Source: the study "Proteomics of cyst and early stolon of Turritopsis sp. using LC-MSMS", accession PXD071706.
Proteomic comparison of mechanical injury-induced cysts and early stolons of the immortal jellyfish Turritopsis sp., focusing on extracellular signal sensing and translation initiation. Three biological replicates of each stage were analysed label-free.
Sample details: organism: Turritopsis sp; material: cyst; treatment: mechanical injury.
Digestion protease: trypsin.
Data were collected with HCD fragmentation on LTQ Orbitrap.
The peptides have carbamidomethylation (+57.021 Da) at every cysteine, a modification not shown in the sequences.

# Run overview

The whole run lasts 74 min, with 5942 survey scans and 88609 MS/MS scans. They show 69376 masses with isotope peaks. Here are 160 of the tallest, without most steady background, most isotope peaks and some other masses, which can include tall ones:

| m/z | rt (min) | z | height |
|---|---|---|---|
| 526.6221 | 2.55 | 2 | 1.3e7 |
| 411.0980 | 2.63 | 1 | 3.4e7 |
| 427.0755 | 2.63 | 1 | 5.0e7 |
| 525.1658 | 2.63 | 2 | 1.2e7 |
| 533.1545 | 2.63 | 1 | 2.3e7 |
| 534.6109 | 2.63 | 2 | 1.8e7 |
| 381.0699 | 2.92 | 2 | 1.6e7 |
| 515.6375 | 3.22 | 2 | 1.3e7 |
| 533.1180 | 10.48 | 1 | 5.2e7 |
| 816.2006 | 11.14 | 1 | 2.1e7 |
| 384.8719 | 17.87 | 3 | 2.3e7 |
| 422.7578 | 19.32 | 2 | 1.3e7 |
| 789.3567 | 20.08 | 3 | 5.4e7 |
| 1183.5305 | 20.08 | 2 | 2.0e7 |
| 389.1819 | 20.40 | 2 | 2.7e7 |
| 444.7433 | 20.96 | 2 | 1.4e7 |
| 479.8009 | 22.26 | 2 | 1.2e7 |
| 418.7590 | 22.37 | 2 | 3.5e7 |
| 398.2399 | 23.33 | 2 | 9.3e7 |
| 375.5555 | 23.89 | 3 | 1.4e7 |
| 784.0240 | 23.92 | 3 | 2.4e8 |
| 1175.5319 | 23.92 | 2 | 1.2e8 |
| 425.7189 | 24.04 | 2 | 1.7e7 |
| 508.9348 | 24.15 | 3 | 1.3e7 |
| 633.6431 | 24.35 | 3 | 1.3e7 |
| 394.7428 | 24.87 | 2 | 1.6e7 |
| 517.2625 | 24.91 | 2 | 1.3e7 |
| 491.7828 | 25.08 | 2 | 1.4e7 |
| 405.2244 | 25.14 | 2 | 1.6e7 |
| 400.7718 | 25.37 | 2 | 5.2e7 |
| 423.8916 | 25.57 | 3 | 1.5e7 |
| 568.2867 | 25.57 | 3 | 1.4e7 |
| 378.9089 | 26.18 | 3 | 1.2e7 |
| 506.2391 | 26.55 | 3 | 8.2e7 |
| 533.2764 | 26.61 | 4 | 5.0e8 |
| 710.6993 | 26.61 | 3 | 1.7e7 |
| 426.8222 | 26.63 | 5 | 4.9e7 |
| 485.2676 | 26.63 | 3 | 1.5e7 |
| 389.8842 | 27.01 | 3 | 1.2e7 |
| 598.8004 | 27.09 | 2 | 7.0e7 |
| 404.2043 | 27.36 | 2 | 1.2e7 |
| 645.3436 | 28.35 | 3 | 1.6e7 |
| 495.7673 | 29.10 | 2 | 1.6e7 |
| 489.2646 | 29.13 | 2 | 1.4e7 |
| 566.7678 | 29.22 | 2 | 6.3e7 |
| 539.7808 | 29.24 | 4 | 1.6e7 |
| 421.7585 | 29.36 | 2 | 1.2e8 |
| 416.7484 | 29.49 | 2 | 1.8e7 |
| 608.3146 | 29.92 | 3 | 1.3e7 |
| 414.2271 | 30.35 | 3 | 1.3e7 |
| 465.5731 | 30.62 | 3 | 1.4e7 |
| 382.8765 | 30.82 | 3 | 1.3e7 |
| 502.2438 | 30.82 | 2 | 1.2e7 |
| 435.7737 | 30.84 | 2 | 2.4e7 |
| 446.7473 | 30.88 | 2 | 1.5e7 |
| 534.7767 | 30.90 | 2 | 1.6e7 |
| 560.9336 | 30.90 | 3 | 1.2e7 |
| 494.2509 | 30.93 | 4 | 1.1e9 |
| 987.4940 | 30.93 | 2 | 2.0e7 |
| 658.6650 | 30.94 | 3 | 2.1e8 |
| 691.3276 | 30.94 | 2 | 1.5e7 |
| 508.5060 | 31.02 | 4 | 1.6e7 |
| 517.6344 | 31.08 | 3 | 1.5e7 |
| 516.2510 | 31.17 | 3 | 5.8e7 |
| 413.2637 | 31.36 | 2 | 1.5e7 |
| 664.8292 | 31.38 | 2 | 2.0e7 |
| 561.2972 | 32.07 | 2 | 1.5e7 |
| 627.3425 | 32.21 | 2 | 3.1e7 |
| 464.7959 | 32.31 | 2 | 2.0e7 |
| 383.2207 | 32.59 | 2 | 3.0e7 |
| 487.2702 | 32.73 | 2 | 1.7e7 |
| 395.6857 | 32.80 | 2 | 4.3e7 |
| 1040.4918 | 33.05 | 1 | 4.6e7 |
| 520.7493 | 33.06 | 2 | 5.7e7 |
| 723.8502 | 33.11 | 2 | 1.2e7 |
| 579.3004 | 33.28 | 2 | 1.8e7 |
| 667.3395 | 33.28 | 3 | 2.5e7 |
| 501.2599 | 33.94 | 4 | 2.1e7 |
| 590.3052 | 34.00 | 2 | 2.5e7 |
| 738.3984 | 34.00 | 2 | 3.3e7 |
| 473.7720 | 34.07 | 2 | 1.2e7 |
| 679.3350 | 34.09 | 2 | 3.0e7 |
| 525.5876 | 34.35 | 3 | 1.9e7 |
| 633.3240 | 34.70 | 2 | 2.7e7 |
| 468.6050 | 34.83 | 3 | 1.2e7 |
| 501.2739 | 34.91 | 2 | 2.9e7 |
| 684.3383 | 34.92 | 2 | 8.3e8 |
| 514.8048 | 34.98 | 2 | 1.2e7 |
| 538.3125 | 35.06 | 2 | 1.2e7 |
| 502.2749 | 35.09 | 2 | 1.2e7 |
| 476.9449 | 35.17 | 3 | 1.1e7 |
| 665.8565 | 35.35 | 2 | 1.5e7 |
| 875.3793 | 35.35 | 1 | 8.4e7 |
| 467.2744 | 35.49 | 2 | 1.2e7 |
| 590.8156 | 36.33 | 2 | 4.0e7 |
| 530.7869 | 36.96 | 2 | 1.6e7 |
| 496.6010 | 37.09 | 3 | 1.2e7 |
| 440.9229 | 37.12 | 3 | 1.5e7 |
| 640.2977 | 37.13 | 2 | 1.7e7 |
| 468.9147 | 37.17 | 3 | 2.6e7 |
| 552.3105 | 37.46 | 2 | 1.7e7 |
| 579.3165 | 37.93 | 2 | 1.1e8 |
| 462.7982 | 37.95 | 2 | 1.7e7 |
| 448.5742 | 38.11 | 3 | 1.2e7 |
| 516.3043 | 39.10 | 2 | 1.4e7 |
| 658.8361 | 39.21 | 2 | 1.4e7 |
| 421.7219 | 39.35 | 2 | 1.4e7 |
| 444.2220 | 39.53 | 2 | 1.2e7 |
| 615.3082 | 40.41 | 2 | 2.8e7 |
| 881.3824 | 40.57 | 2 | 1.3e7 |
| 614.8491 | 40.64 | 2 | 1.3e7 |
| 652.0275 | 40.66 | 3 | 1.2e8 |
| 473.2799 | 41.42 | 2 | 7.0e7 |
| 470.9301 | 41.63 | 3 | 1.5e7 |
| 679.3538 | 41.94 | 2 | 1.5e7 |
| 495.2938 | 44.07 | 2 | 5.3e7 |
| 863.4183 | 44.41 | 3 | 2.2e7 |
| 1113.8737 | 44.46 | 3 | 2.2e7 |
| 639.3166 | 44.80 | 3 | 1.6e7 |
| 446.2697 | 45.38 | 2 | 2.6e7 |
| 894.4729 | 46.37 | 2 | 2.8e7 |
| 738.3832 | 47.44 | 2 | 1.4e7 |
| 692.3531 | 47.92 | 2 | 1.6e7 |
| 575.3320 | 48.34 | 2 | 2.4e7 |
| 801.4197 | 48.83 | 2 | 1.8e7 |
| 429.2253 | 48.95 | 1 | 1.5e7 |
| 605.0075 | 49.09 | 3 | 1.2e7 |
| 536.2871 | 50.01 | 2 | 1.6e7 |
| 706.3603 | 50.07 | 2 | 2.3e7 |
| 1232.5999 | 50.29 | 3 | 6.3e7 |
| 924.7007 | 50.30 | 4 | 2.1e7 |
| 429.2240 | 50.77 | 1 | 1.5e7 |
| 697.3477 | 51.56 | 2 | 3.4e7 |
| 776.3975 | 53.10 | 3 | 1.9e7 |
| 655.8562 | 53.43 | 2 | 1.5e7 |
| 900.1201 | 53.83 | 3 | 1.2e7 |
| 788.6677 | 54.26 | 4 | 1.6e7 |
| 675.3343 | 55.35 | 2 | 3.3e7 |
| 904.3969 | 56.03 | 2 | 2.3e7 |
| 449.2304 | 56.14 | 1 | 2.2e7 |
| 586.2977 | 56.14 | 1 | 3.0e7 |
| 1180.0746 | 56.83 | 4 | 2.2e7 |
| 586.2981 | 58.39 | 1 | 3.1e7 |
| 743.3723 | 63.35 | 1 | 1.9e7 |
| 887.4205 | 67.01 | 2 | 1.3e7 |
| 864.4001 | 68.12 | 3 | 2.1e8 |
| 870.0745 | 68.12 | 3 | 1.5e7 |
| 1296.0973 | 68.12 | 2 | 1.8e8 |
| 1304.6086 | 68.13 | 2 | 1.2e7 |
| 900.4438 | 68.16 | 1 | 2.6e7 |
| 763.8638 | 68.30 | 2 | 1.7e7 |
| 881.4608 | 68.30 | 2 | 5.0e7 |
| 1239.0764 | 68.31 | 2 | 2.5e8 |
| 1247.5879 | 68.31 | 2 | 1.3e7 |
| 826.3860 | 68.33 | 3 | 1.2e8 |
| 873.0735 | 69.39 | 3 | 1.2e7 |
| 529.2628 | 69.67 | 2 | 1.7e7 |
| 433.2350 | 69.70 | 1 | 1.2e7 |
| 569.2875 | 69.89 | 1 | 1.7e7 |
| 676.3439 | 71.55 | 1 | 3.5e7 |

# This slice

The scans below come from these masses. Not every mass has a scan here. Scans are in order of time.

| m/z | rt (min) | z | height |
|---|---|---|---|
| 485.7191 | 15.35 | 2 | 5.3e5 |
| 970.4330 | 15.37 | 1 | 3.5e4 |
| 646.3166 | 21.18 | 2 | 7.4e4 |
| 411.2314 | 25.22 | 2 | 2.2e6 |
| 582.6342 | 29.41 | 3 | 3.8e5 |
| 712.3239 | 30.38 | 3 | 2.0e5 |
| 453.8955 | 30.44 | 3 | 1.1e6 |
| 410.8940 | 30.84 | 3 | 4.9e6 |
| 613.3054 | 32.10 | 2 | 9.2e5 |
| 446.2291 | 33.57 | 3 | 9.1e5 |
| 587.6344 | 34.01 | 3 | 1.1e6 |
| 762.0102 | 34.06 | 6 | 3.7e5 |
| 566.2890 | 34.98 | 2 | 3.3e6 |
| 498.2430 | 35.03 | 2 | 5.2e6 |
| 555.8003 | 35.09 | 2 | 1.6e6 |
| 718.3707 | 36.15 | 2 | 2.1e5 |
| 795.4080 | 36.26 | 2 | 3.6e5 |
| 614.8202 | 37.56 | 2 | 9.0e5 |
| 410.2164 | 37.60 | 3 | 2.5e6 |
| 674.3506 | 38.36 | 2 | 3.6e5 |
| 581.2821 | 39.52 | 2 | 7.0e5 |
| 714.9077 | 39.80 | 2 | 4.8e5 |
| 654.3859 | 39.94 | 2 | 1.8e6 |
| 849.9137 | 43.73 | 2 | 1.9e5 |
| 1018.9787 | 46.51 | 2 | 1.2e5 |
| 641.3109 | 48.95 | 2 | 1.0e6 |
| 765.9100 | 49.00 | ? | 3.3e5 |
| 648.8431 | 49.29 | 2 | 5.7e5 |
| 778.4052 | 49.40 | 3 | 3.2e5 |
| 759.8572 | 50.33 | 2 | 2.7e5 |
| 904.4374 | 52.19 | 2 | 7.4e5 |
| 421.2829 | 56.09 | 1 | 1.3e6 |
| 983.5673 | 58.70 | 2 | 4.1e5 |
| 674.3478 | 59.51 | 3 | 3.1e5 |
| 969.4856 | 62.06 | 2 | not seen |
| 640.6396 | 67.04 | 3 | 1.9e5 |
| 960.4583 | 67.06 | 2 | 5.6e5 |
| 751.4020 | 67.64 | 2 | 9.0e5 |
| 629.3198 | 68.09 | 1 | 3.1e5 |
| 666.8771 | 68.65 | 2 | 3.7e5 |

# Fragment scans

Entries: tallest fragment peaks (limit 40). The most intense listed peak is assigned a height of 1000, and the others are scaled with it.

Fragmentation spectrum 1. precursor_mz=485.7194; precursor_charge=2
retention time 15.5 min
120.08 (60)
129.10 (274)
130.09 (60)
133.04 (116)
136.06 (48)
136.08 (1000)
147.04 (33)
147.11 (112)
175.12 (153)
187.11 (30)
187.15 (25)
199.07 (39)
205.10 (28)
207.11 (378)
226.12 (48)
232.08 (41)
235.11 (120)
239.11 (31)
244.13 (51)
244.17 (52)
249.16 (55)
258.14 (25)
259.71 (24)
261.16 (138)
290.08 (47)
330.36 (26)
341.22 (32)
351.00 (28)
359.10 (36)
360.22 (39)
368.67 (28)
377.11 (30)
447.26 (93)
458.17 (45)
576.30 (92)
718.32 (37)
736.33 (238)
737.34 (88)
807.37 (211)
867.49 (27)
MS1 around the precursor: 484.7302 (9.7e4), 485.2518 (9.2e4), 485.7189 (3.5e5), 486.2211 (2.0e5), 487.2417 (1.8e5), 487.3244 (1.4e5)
Interpreted peaks:
- 136.08: Y immonium
- 207.11: a2
- 129.10: y1-H2O
- 736.33: y6
- 807.37: y7
- 261.16: y2
- 235.11: b2
- 133.04: C(cam) immonium
- 147.11: y1
- 447.26: y4
- 576.30: y5
- 130.09: y1-NH3
- 244.13: y2-NH3
- 290.08: internal CE
- 232.08: internal AC
- 360.22: y3
- 718.32: y6-H2O
- 359.10: internal CES-H2O
- 377.11: internal CES
- 187.11: internal SV
- 368.67: y6²⁺
Likeliest peptide: YACESVNK
Confidence: firm, 99%

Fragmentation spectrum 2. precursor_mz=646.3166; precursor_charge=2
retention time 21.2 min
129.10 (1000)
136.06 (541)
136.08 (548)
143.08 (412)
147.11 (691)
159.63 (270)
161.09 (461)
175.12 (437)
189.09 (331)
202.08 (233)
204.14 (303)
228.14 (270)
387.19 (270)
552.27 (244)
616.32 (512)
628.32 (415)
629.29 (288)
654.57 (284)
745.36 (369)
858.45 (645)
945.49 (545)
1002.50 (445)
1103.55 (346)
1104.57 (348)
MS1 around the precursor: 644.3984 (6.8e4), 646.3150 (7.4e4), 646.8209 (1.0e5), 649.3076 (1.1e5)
Interpreted peaks:
- 129.10: y1-H2O
- 147.11: y1
- 858.45: y7
- 945.49: y8
- 616.32: y5
- 161.09: a2
- 1002.50: y9
- 745.36: y6
- 1103.55: y10
- 189.09: b2
- 387.19: internal GSLE
Likeliest peptide: STTGSLEGQHFK
Confidence: firm, 99%

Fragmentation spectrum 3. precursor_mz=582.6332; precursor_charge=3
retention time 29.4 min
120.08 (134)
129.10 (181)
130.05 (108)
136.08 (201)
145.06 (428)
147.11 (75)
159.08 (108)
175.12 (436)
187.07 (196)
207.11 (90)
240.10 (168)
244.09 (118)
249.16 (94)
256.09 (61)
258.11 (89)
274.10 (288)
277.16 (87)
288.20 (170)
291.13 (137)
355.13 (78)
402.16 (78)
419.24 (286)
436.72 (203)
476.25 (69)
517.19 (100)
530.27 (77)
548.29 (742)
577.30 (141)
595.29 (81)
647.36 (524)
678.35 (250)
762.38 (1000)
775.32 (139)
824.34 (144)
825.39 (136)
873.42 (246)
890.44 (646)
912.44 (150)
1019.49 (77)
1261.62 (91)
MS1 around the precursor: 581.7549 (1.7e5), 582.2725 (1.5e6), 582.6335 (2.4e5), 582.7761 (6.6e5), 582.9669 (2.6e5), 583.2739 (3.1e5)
Interpreted peaks:
- 175.12: y1
- 678.35: y6
- 136.08: Y immonium
- 912.44: y8
- 577.30: y5
- 120.08: F immonium
- 476.25: y4
Likeliest peptide: ILTERGYSFTTTAER via the M+1 peak
Confidence: good, 85%

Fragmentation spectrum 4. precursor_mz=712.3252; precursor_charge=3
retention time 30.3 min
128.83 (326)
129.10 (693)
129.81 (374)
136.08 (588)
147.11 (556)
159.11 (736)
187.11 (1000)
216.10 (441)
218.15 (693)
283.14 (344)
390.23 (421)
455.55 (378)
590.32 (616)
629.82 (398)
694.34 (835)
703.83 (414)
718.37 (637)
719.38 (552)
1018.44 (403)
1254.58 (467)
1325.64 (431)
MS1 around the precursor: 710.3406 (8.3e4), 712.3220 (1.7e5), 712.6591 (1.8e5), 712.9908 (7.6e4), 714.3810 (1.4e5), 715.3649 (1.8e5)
Interpreted peaks:
- 187.11: b2
- 159.11: a2
- 218.15: y2
- 129.10: y1-H2O
- 718.37: y7
- 590.32: y6
- 136.08: Y immonium
- 147.11: y1
- 1254.58: y12
- 216.10: internal SQ
- 1325.64: y13
- 390.23: y4
- 1018.44: y18²⁺
Likeliest peptide: VSCYYHAFSSSQQAETAAK
Confidence: firm, 99%

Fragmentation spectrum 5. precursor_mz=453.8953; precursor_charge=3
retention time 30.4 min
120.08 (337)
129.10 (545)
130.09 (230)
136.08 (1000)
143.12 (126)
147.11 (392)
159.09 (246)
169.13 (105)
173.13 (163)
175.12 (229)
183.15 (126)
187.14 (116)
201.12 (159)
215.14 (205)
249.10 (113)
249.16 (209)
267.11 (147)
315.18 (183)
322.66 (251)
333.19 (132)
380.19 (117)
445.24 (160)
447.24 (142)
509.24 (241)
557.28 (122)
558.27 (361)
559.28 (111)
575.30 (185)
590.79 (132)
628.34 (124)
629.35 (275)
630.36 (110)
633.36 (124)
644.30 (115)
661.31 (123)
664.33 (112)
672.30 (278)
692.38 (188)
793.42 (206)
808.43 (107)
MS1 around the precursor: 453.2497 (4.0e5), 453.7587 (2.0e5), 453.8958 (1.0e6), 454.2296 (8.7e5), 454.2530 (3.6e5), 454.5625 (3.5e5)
Interpreted peaks:
- 136.08: Y immonium
- 129.10: y1-H2O
- 147.11: y1
- 558.27: y4-NH3
- 672.30: b5
- 159.09: W immonium
- 509.24: b4
- 130.09: y1-NH3
- 215.14: a2
- 575.30: y4
- 267.11: internal EH
- 447.24: y3
- 333.19: y2
- 380.19: b3
- 644.30: a5
- 249.10: internal EH-H2O
- 559.28: y8²⁺
Likeliest peptide: LEHEYIQNWK
Confidence: firm, 99%

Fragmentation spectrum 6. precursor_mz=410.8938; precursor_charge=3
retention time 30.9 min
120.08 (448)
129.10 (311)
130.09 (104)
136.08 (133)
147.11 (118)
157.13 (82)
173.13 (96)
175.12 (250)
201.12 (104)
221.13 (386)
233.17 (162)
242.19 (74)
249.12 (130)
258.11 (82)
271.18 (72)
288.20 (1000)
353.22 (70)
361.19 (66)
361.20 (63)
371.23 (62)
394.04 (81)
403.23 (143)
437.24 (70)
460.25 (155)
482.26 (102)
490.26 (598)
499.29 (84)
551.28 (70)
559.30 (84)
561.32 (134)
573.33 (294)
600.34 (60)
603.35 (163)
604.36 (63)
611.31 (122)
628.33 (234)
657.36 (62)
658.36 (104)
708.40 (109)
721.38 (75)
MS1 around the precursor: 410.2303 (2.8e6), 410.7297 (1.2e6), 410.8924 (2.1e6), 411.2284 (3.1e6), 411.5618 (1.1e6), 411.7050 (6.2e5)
Interpreted peaks:
- 288.20: y2
- 490.26: y4
- 175.12: y1
- 628.33: b5
- 603.35: y5
- 403.23: y3
- 611.31: b5-NH3
- 201.12: internal IS
- 482.26: b4-NH3
- 173.13: internal IS-CO
- 499.29: b4
- 258.11: internal Q(deam)Q
- 242.19: b2
- 271.18: y2-NH3
- 353.22: b3-H2O
- 371.23: b3
- 600.34: a5
Likeliest peptide: KLQ(deam)QEISDLR
Confidence: fair, 80%
Could also be: KLQQ(deam)EISDLR, speculative, 20%
These differ only in where the modification sits.

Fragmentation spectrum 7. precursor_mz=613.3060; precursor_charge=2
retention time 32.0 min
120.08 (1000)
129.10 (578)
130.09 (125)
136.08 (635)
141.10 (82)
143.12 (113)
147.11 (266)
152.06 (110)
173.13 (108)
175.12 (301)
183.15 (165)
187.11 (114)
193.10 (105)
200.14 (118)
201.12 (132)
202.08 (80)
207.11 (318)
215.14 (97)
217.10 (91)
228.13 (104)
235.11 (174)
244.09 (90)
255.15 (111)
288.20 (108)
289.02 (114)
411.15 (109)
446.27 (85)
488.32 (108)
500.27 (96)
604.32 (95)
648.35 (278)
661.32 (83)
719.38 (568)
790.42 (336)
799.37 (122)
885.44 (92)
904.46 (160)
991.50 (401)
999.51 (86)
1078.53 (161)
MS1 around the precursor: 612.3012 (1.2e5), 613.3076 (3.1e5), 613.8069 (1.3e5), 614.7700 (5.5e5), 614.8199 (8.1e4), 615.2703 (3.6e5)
Interpreted peaks:
- 120.08: F immonium
- 719.38: y6
- 991.50: y9
- 790.42: y7
- 207.11: a2
- 175.12: y1
- 648.35: y5
- 235.11: b2
- 1078.53: y10
- 904.46: y8
- 201.12: internal TV
- 288.20: y2
- 173.13: internal TV-CO
- 488.32: y4
- 217.10: b2-H2O
- 202.08: internal SN
Likeliest peptide: FSSNAACTVLR
Confidence: firm, 99%

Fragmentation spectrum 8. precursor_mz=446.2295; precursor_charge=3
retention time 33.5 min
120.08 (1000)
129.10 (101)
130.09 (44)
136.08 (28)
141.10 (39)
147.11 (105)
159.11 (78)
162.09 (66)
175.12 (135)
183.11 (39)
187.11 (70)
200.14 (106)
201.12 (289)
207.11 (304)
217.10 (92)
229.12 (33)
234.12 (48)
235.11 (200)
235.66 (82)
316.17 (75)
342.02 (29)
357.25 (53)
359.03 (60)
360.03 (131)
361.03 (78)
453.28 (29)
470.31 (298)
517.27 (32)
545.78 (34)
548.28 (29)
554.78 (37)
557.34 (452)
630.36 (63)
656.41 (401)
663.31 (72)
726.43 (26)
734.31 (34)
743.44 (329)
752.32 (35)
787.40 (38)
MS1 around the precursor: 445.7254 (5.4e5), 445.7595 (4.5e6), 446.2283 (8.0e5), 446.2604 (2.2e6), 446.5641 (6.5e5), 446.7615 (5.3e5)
Interpreted peaks:
- 201.12: a2
- 147.11: y1
- 129.10: y1-H2O
- 357.25: y3
- 130.09: y1-NH3
- 554.78: y10²⁺
- 545.78: y10-H2O²⁺
- 229.12: b2
Likeliest peptide: DLEEDHAGIPLK
Confidence: good, 90%

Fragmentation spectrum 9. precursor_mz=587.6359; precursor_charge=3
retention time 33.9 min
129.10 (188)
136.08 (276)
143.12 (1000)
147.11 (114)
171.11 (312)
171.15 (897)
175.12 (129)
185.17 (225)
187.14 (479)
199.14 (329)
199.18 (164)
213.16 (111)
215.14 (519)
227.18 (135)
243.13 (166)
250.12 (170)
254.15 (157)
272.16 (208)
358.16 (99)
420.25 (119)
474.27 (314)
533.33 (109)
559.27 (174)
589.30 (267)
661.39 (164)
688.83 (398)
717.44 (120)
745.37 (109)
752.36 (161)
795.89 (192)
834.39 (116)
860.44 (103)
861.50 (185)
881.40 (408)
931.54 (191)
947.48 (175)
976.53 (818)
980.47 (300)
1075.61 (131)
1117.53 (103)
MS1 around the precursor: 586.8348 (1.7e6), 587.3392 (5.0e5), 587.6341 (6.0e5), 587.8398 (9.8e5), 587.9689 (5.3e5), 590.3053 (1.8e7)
Interpreted peaks:
- 143.12: a2
- 215.14: internal IT
- 187.14: internal IT-CO
- 881.40: y7
- 688.83: y12²⁺
- 474.27: y4
- 171.11: b2
- 980.47: y8
- 136.08: Y immonium
- 272.16: b3
- 795.89: y14²⁺
- 559.27: y9²⁺
- 752.36: y6
- 254.15: b3-H2O
- 175.12: y1
- 745.37: y13²⁺
- 1117.53: y9
Likeliest peptide: GITIATSHVEYDTPTR
Confidence: firm, 99%

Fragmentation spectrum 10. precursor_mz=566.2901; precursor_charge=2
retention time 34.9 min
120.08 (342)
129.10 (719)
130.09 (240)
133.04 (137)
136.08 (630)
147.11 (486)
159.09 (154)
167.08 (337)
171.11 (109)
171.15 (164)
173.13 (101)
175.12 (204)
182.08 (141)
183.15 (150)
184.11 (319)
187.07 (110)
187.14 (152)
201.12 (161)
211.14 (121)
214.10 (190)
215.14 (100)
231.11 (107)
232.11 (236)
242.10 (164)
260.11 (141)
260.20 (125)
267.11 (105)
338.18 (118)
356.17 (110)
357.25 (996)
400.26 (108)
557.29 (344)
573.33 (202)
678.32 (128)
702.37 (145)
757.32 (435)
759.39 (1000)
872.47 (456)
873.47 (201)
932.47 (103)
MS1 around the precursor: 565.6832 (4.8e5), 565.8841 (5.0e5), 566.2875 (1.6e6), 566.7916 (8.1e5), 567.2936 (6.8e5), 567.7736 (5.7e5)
Interpreted peaks:
- 759.39: y7
- 357.25: y3
- 129.10: y1-H2O
- 147.11: y1
- 872.47: y8
- 757.32: b7-H2O
- 557.29: p-H2O²⁺
- 130.09: y1-NH3
- 232.11: a2
- 573.33: y5
- 242.10: b2-H2O
- 183.15: internal PL-CO
- 702.37: y6
- 260.11: b2
- 260.20: y2
- 211.14: internal PL
- 356.17: b3-NH3
- 187.07: internal GE
- 171.11: internal LG
Likeliest peptide: QMLGETDPLK
Confidence: firm, 99%

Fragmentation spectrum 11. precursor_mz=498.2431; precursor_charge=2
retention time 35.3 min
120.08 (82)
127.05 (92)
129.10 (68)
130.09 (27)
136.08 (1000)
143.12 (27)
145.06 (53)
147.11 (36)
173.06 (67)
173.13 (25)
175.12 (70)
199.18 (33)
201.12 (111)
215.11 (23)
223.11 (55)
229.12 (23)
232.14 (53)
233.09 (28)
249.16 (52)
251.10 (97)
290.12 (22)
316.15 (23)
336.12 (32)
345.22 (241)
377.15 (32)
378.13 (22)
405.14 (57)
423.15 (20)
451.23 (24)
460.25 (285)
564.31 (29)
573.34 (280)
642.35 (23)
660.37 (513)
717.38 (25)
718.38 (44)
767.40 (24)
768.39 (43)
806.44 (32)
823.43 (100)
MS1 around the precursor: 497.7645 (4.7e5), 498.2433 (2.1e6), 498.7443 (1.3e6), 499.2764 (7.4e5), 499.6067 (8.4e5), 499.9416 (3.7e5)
Interpreted peaks:
- 136.08: Y immonium
- 660.37: y6
- 460.25: y4
- 573.34: y5
- 345.22: y3
- 201.12: internal SI
- 823.43: y7
- 251.10: internal YS
- 175.12: y1
- 173.06: b2
- 405.14: b4-H2O
- 223.11: internal YS-CO
- 145.06: a2
- 232.14: y2
- 336.12: b3
- 233.09: internal YS-H2O
- 173.13: internal SI-CO
- 229.12: internal ID
- 316.15: internal SID
- 215.11: y2-NH3
- 423.15: b4
Likeliest peptide: GDYSIDLGR
Confidence: firm, 99%

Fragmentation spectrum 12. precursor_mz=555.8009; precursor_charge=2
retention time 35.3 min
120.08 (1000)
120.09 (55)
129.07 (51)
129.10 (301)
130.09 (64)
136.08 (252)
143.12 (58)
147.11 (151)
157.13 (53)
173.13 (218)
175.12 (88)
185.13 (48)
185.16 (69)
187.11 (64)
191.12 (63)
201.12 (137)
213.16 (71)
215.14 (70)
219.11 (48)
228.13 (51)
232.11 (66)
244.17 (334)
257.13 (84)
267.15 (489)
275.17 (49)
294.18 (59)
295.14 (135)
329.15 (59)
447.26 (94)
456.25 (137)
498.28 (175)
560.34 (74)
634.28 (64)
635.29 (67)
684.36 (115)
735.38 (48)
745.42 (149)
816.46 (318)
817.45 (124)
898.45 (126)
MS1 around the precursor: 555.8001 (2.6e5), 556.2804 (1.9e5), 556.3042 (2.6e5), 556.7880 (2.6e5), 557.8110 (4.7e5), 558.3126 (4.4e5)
Interpreted peaks:
- 120.08: F immonium
- 267.15: a2
- 816.46: y9
- 129.10: y1-H2O
- 147.11: y1
- 745.42: y8
- 295.14: b2
- 447.26: y5
- 257.13: internal AGQ
- 560.34: y6
- 215.14: internal IT
- 130.09: y1-NH3
- 187.11: y2-NH3
- 191.12: internal FA-CO
- 129.07: internal AG
- 275.17: y3
- 219.11: internal FA
Likeliest peptide: FFAGQITAAGK
Confidence: firm, 99%

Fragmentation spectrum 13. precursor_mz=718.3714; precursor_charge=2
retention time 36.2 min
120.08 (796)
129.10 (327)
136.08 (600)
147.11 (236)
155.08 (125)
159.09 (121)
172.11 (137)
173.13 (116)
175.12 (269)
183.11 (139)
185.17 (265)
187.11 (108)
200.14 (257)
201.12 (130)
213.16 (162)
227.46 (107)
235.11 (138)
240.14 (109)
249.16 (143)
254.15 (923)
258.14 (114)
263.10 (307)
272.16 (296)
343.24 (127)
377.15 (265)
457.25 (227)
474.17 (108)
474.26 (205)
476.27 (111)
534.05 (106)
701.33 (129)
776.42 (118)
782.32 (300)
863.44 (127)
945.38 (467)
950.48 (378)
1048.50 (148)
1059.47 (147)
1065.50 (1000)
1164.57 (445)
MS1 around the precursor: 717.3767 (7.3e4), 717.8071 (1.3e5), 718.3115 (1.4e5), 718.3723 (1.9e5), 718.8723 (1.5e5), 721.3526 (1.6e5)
Interpreted peaks:
- 1065.50: y10
- 254.15: b3-H2O
- 1164.57: y11
- 950.48: y9
- 129.10: y1-H2O
- 272.16: b3
- 147.11: y1
- 863.44: y8
- 776.42: y7
- 476.27: y4
Likeliest peptide: ASLVDSSNSVTDIK
Confidence: firm, 99%

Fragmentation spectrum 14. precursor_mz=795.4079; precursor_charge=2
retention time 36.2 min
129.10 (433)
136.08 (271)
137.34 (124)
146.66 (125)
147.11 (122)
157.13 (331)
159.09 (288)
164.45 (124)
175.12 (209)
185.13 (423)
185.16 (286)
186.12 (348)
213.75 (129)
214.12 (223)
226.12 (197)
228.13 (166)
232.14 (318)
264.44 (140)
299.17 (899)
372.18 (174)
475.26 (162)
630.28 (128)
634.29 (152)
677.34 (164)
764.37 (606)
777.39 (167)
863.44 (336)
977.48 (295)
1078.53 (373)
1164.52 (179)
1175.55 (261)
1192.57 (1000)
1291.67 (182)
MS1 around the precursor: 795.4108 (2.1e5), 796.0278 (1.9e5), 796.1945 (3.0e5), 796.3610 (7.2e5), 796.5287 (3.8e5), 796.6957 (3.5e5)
Interpreted peaks:
- 1192.57: y11
- 299.17: b3
- 764.37: y7
- 185.13: b2
- 1078.53: y10
- 186.12: internal NV-CO
- 863.44: y8
- 157.13: a2
- 977.48: y9
- 1175.55: y11-NH3
- 214.12: internal NV
- 175.12: y1
- 228.13: internal IN
- 677.34: y6
- 475.26: y4
Likeliest peptide: AINVNTNVSAMTAQR
Confidence: firm, 99%

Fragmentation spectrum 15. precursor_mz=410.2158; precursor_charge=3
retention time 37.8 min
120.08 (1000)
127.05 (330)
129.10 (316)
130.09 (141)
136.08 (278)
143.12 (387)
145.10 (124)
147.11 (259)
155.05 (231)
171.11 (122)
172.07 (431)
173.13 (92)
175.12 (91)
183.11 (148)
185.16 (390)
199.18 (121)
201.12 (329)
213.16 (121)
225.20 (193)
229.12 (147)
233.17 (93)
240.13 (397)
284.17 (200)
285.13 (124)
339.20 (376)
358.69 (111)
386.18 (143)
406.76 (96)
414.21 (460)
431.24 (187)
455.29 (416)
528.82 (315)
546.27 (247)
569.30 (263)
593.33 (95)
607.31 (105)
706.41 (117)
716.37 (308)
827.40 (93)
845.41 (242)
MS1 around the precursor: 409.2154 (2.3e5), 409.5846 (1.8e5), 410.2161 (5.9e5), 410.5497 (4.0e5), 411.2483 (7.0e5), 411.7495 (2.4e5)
Interpreted peaks:
- 120.08: F immonium
- 172.07: b2
- 185.16: internal LV-CO
- 143.12: internal GL-CO
- 201.12: internal VE-CO
- 129.10: y1-H2O
- 716.37: y6
- 147.11: y1
- 546.27: y4
- 845.41: y7
- 155.05: b2-NH3
- 284.17: y2
- 431.24: y3
- 229.12: internal VE
- 130.09: y1-NH3
- 171.11: internal GL
- 213.16: internal LV
- 358.69: y6²⁺
- 827.40: y7-H2O
Likeliest peptide: GNLVEGLDFHK
Confidence: firm, 99%

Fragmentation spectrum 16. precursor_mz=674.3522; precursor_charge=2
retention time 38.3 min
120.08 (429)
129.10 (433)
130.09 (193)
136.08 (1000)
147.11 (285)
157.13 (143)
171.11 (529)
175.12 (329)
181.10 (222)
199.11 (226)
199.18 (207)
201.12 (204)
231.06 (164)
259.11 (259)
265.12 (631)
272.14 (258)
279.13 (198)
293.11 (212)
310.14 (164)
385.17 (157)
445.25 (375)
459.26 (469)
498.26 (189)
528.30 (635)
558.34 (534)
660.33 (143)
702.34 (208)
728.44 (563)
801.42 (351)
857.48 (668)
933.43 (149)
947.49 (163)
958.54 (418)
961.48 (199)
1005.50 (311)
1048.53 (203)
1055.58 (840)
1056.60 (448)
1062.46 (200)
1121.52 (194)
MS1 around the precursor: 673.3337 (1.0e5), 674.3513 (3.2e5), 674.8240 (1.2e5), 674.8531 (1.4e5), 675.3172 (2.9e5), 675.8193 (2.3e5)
Interpreted peaks:
- 136.08: Y immonium
- 1055.58: y10
- 857.48: y8
- 528.30: y10²⁺
- 265.12: a2
- 728.44: y7
- 558.34: y5
- 171.11: internal GI
- 958.54: y9
- 445.25: y4
- 175.12: y1
- 199.11: internal PT
- 181.10: internal PT-H2O
- 293.11: b2
- 498.26: internal PTEGI
- 385.17: internal PTEG
Likeliest peptide: YEPTEGIIGVNR
Confidence: firm, 99%

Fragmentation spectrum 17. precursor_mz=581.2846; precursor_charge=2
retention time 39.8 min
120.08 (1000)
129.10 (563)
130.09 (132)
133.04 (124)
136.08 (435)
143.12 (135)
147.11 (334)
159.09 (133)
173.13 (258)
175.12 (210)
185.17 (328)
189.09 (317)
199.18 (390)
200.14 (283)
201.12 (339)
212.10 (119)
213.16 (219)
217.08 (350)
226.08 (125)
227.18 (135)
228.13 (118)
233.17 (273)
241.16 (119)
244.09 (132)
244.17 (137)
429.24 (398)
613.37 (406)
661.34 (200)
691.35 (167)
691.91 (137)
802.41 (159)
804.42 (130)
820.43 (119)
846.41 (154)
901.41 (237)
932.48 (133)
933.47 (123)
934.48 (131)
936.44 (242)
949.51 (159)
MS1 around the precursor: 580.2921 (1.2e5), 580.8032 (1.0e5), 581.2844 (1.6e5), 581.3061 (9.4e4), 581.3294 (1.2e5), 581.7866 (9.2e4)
Interpreted peaks:
- 120.08: F immonium
- 129.10: y1-H2O
- 136.08: Y immonium
- 217.08: b2
- 147.11: y1
- 189.09: a2
- 661.34: y5
- 846.41: y7
- 130.09: y1-NH3
Likeliest peptide: SEVNAGFFYK
Confidence: good, 90%

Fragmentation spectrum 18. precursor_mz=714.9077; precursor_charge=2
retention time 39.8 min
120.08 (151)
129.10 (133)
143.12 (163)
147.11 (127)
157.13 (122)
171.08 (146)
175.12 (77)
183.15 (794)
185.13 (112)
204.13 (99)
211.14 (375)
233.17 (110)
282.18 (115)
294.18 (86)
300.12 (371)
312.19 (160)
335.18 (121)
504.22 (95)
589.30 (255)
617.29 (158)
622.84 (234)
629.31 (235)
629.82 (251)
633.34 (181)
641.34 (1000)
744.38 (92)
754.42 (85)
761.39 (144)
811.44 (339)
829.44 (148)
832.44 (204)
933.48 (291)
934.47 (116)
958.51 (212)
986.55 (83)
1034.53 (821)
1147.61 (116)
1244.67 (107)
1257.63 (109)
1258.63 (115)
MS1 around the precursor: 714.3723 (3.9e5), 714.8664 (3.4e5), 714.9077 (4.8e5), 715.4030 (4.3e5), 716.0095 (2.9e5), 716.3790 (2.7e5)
Interpreted peaks:
- 1034.53: y10
- 933.48: y9
- 622.84: y12²⁺
- 832.44: y8
- 633.34: y6
- 312.19: internal PIT
- 761.39: y7
- 129.10: y1-H2O
- 147.11: y1
- 157.13: a2
- 335.18: y3
- 1147.61: y11
- 282.18: b3
- 185.13: b2
- 1244.67: y12
- 204.13: y2
- 744.38: y7-NH3
- 294.18: internal PIT-H2O
Likeliest peptide: LAPITTAQGLQMGK
Confidence: good, 90%

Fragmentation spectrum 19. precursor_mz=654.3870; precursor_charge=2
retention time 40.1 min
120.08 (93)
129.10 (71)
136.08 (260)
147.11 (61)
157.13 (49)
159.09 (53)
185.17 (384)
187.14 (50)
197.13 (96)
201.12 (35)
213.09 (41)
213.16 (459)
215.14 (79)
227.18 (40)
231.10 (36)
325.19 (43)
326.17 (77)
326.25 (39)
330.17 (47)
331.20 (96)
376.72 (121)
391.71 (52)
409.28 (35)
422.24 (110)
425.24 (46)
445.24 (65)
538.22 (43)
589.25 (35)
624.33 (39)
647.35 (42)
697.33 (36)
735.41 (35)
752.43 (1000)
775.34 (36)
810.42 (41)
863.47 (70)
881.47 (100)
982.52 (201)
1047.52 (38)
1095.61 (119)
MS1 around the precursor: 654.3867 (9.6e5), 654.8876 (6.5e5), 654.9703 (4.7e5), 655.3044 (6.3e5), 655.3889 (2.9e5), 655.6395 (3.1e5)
Interpreted peaks:
- 752.43: y7
- 213.16: b2
- 185.17: a2
- 982.52: y9
- 376.72: y7²⁺
- 1095.61: y10
- 422.24: internal PPLN
- 881.47: y8
- 197.13: internal LT-H2O
- 331.20: y3
- 215.14: internal LT
- 129.10: y1-H2O
- 863.47: y8-H2O
- 445.24: y4
- 147.11: y1
- 187.14: internal LT-CO
- 325.19: internal PLN
- 213.09: internal TE-H2O
- 227.18: internal LL
- 326.25: b3
- 231.10: internal TE
- 409.28: b4-H2O
- 735.41: y7-NH3
Likeliest peptide: VLLTEPPLNPSK
Confidence: firm, 99%

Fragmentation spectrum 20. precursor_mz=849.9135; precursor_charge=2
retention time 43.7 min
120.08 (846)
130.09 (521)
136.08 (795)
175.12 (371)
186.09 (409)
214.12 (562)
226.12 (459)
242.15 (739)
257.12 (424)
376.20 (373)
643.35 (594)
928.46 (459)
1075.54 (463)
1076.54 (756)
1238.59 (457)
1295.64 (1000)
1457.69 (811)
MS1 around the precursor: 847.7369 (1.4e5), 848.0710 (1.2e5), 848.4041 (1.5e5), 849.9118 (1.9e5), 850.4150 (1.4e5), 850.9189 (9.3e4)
Interpreted peaks:
- 1295.64: y11
- 120.08: F immonium
- 136.08: Y immonium
- 130.09: y1-NH3
- 1075.54: y9
- 928.46: y8
- 1238.59: y10
- 257.12: b4
- 186.09: b3
Likeliest peptide: GAGAFGYFEVTHD(me)VSK
Confidence: speculative, 25%
Could also be: GAGAFGYFE(me)VTHDVSK, speculative, 15%
These differ only in where the modification sits.

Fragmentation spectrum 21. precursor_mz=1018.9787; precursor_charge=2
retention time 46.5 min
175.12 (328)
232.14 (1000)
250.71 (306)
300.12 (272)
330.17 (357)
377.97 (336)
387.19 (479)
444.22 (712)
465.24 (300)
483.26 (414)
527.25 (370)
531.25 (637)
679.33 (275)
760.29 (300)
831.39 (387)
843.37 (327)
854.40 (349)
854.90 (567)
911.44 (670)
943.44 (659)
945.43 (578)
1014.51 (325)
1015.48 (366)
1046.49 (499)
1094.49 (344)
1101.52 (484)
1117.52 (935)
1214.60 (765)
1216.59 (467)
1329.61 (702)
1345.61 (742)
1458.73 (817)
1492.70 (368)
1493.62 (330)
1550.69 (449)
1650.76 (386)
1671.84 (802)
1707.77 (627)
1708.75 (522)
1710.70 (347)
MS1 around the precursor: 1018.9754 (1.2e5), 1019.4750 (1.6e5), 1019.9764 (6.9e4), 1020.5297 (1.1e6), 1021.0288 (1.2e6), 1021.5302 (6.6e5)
Interpreted peaks:
- 232.14: y2
- 1214.60: y11
- 444.22: y4
- 1329.61: y12
- 943.44: y8
- 531.25: y5
- 1707.77: y16
- 945.43: y18-H2O²⁺
- 854.90: y16²⁺ 13C
- 1101.52: y10
- 387.19: b4
- 1650.76: y15
- 527.25: b6-H2O
- 1492.70: y13
- 330.17: b3
- 854.40: y16²⁺
- 1094.49: b11
- 175.12: y1
- 300.12: internal SPD
Likeliest peptide: (ac)-SSIGTGYDLSAHQFSPDGR
Confidence: good, 90%

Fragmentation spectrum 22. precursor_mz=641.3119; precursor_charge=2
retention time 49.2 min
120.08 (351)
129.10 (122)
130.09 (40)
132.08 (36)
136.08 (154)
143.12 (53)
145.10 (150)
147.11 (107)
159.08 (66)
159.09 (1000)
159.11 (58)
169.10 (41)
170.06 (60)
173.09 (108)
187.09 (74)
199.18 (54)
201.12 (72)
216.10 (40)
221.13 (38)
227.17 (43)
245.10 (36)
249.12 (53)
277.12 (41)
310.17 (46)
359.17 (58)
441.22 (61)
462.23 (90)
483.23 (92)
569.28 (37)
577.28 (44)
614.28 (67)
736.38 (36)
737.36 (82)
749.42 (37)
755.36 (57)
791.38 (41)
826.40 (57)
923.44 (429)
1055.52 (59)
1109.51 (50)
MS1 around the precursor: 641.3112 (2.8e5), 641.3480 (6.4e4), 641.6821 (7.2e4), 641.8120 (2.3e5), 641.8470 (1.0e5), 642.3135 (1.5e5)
Interpreted peaks:
- 159.09: W immonium
- 923.44: y7
- 136.08: Y immonium
- 145.10: a2
- 129.10: y1-H2O
- 173.09: b2
- 147.11: y1
- 462.23: y7²⁺
- 441.22: y3
- 359.17: b3
- 826.40: y6
- 755.36: y5
- 1109.51: y8
- 310.17: y2
- 169.10: internal PA
- 130.09: y1-NH3
- 569.28: y4
Likeliest peptide: TAWPAWQMYK
Confidence: firm, 99%

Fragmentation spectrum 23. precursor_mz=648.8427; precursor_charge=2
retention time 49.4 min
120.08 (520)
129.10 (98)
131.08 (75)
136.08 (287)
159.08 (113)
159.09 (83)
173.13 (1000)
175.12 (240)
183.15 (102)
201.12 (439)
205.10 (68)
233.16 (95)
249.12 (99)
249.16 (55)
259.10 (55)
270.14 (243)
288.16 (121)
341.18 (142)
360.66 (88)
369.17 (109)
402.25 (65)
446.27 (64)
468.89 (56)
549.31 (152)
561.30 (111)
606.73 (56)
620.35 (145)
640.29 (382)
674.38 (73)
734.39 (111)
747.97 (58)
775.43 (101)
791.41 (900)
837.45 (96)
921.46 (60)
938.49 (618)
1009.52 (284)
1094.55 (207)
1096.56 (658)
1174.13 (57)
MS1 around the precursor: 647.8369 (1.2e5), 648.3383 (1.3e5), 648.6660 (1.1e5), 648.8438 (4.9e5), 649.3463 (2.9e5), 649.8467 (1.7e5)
Interpreted peaks:
- 173.13: a2
- 791.41: y7
- 1096.56: y10
- 938.49: y8
- 120.08: F immonium
- 201.12: b2
- 1009.52: y9
- 270.14: b3-H2O
- 175.12: y1
- 549.31: y4
- 620.35: y5
- 341.18: b4-H2O
- 288.16: b3
- 159.08: internal SA
- 734.39: y6
- 131.08: internal SA-CO
- 402.25: y3
- 921.46: y8-NH3
Likeliest peptide: SLSAFGNAFLNR
Confidence: firm, 99%

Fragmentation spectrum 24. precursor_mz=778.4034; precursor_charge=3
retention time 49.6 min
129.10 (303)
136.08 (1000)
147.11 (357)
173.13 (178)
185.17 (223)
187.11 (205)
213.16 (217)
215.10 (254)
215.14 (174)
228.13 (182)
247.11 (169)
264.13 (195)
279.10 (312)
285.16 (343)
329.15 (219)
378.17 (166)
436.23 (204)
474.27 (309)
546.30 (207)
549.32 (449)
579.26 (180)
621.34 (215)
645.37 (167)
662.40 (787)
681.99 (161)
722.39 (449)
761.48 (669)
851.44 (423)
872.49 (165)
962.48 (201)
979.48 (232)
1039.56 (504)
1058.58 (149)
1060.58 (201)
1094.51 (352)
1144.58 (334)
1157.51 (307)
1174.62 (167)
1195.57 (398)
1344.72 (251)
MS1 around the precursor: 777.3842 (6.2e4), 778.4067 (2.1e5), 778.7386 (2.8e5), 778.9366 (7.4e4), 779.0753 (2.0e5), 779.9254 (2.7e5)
Interpreted peaks:
- 136.08: Y immonium
- 662.40: b7
- 761.48: b8
- 1039.56: b10
- 549.32: b6
- 722.39: y6
- 851.44: y7
- 1195.57: y10
- 147.11: y1
- 1094.51: y9
- 279.10: internal YD
- 474.27: y4
- 129.10: y1-H2O
- 215.10: internal DV
- 979.48: y8
- 185.17: internal IV-CO
- 213.16: internal IV
- 621.34: y5
- 187.11: internal DV-CO
- 436.23: b5
- 962.48: y8-NH3
- 378.17: internal VYD
Likeliest peptide: GAHGIIIVYDVTDQETFNNVK
Confidence: firm, 99%

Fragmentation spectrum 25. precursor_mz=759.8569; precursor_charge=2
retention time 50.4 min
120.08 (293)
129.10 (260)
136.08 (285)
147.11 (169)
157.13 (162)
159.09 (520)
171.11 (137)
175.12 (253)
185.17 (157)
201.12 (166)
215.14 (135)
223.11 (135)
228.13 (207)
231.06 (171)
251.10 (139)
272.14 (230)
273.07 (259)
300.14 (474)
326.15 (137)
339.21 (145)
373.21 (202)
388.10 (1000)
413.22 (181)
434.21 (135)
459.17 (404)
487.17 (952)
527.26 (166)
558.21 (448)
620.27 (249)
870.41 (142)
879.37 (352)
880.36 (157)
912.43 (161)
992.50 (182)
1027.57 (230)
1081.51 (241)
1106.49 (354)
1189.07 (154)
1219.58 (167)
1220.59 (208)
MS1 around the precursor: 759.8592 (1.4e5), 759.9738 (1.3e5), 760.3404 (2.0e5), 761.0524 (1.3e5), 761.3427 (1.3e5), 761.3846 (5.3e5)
Interpreted peaks:
- 300.14: b2
- 1106.49: y10
- 879.37: y8
- 175.12: y1
- 620.27: y6
- 272.14: a2
- 1220.59: y11 13C
- 413.22: b3
- 1219.58: y11
- 527.26: b4
- 434.21: y4
Likeliest peptide: (+26)-LCINICVGESGDR
Confidence: good, 90%

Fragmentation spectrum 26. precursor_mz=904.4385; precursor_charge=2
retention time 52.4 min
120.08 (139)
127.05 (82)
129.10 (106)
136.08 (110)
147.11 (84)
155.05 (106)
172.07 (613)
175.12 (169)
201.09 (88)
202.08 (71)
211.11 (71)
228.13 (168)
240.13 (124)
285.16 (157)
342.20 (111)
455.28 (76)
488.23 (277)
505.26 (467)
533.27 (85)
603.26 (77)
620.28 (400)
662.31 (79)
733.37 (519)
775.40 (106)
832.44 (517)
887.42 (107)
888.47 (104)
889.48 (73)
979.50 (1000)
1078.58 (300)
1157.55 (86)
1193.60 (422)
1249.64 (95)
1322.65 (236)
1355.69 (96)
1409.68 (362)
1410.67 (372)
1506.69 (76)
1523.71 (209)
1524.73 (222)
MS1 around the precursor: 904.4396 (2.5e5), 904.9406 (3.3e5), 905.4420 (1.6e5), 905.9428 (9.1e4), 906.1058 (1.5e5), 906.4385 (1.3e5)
Interpreted peaks:
- 120.08: F immonium
- 775.40: y8
- 129.10: y1-H2O
- 888.47: y9
- 1249.64: y12
- 201.09: b2
- 533.27: y6
- 147.11: y1
- 662.31: y7
Likeliest peptide: AEQTEFDVILESAGGNK
Confidence: good, 85%

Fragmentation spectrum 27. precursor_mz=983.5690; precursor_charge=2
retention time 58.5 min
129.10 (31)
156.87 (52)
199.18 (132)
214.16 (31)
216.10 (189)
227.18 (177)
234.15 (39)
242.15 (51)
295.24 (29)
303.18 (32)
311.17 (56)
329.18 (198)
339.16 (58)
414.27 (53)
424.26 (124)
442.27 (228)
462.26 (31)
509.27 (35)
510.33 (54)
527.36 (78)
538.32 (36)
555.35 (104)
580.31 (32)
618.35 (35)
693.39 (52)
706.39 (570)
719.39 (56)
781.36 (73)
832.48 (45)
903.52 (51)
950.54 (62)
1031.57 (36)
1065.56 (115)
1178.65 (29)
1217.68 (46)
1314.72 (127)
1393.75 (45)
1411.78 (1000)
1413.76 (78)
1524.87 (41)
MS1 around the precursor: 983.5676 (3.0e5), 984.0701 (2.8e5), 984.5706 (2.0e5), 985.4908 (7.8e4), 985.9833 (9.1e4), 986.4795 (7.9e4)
Interpreted peaks:
- 227.18: b2
- 199.18: a2
- 719.39: y7
- 832.48: y8
- 234.15: y2
- 1031.57: y10
- 618.35: y6
- 462.26: y4
- 129.10: y1-H2O
Likeliest peptide: LIGQ(deam)LPPTIQALTGVDLSK via the M+1 peak
Confidence: fair, 75%
Could also be: LIGQLPPTIQALTGVDLSK via the M+2 peak, speculative, 10%
Deamidation and a 13C precursor both add about 1 Da.

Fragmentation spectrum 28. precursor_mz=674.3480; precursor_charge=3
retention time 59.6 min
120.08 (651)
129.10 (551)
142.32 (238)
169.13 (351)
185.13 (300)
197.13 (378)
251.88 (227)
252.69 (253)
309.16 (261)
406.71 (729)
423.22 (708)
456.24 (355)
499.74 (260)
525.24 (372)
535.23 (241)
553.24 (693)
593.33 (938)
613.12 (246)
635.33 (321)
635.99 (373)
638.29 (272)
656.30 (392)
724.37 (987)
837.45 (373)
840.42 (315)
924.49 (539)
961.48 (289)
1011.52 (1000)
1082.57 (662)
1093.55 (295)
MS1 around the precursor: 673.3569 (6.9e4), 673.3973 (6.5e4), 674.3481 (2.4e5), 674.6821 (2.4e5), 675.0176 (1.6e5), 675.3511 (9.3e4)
Interpreted peaks:
- 1011.52: y9
- 724.37: y6
- 593.33: y5
- 423.22: y3
- 1082.57: y10
- 120.08: F immonium
- 129.10: y1-H2O
- 924.49: y8
- 197.13: b2
- 837.45: y7
- 169.13: a2
- 185.13: internal AL
- 961.48: y18²⁺
Likeliest peptide: VPAN(deam)DKEALASSLMGIFEK
Confidence: good, 90%

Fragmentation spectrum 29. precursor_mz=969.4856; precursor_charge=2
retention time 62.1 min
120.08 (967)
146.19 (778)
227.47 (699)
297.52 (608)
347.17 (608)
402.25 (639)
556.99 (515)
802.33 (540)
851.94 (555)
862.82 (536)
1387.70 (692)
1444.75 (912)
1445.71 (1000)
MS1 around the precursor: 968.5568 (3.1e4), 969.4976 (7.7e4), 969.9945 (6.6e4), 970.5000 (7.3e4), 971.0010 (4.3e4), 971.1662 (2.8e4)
Interpreted peaks:
- 120.08: F immonium
- 1444.75: y14
- 1387.70: y13
- 402.25: y3
- 347.17: b3
- 851.94: y16-NH3²⁺
Likeliest peptide: FAQFGSDLDAATQALLNR
Confidence: tentative, 60%

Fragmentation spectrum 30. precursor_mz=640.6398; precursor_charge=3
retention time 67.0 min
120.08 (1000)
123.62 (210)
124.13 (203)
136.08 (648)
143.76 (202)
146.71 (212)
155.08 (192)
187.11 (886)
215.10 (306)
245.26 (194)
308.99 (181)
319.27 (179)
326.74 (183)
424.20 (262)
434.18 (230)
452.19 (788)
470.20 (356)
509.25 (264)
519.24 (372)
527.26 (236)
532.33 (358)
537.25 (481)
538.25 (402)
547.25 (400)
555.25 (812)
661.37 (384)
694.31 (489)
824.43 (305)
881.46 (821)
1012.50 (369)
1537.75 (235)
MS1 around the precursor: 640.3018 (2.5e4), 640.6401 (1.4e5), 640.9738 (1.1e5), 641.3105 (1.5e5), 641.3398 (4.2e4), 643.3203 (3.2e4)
Interpreted peaks:
- 120.08: F immonium
- 187.11: a2
- 881.46: y7
- 136.08: Y immonium
- 547.25: internal PASGAY
- 661.37: y5
- 1012.50: y8
- 532.33: y4
- 215.10: b2
- 824.43: y6
- 1537.75: y13
Likeliest peptide: DVPASGAYFMGYEMLLR
Confidence: good, 90%

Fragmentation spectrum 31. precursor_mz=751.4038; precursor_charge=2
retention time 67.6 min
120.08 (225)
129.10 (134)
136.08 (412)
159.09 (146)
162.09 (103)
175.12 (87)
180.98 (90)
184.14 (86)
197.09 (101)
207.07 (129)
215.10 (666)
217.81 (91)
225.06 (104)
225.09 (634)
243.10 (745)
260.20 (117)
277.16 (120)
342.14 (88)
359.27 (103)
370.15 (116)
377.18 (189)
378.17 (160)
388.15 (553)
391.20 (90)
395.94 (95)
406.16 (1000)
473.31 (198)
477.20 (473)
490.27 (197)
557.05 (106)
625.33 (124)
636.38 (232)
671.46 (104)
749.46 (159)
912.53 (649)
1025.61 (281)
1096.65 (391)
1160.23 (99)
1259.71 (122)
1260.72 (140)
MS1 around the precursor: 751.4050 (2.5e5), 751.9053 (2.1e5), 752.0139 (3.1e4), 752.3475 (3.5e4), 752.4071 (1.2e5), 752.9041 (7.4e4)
Interpreted peaks:
- 406.16: b3
- 243.10: b2
- 215.10: a2
- 912.53: y7
- 225.09: b2-H2O
- 388.15: b3-H2O
- 477.20: b4
- 136.08: Y immonium
- 1096.65: y9
- 1025.61: y8
- 636.38: y5
- 473.31: y4
- 490.27: internal IYNV
- 377.18: internal YNV
- 378.17: a3
- 749.46: y6
- 1260.72: y10 13C
- 129.10: y1-H2O
- 1259.71: y10
- 277.16: internal IY
- 260.20: y2
- 359.27: y3
- 391.20: internal IYN
Likeliest peptide: (+26)-ESYAIYIYNVLK
Confidence: good, 90%

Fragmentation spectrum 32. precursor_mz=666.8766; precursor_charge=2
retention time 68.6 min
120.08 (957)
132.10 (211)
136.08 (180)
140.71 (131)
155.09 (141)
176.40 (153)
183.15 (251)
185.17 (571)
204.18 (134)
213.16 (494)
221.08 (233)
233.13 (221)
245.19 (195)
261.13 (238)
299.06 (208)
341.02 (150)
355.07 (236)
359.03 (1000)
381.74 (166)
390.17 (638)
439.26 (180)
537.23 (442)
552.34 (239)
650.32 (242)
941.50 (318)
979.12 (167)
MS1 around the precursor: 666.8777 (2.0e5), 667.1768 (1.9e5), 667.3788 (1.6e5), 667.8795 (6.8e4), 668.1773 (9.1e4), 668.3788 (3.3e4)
Interpreted peaks:
- 120.08: F immonium
- 390.17: internal PYE
- 185.17: a2
- 213.16: b2
- 537.23: internal PYEF
- 941.50: b8
- 650.32: internal PYEFI
- 552.34: b5
- 261.13: internal PY
- 233.13: internal PY-CO
- 132.10: y1
- 245.19: y2
- 439.26: b4
- 136.08: Y immonium
Likeliest peptide: LVEPIPYEFII
Confidence: firm, 99%

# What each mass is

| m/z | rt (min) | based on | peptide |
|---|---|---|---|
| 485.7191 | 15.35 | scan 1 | YACESVNK |
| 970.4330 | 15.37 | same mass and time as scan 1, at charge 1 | YACESVNK |
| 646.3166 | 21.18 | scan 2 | STTGSLEGQHFK |
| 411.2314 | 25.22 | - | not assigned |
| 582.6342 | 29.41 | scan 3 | ILTERGYSFTTTAER via the M+1 peak |
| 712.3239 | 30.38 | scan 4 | VSCYYHAFSSSQQAETAAK |
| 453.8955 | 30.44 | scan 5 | LEHEYIQNWK |
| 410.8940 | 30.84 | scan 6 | KLQ(deam)QEISDLR (site uncertain) |
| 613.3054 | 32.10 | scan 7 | FSSNAACTVLR |
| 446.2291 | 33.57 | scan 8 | DLEEDHAGIPLK |
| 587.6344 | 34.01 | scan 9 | GITIATSHVEYDTPTR |
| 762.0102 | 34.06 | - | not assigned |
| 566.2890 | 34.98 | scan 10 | QMLGETDPLK |
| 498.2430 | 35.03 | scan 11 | GDYSIDLGR |
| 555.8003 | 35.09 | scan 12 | FFAGQITAAGK |
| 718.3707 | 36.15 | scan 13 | ASLVDSSNSVTDIK |
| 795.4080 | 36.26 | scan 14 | AINVNTNVSAMTAQR |
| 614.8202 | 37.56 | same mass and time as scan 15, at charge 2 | GNLVEGLDFHK |
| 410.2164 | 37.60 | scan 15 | GNLVEGLDFHK |
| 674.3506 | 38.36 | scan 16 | YEPTEGIIGVNR |
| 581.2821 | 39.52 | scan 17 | SEVNAGFFYK |
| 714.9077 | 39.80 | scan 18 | LAPITTAQGLQMGK |
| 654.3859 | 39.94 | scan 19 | VLLTEPPLNPSK |
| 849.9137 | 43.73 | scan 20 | GAGAFGYFEVTHD(me)VSK (only a guess) |
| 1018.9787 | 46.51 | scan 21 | (ac)-SSIGTGYDLSAHQFSPDGR |
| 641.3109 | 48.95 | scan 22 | TAWPAWQMYK |
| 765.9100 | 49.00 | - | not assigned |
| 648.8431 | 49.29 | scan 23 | SLSAFGNAFLNR |
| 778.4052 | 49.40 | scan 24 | GAHGIIIVYDVTDQETFNNVK |
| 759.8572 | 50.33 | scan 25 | (+26)-LCINICVGESGDR |
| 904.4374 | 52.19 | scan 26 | AEQTEFDVILESAGGNK |
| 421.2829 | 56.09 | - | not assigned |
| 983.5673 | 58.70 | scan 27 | LIGQ(deam)LPPTIQALTGVDLSK via the M+1 peak (uncertain) |
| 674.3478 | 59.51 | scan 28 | VPAN(deam)DKEALASSLMGIFEK |
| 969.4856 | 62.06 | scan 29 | FAQFGSDLDAATQALLNR (uncertain) |
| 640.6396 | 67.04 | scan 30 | DVPASGAYFMGYEMLLR |
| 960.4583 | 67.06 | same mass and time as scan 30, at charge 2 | DVPASGAYFMGYEMLLR |
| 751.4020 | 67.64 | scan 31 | (+26)-ESYAIYIYNVLK |
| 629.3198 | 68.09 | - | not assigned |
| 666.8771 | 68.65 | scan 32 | LVEPIPYEFII |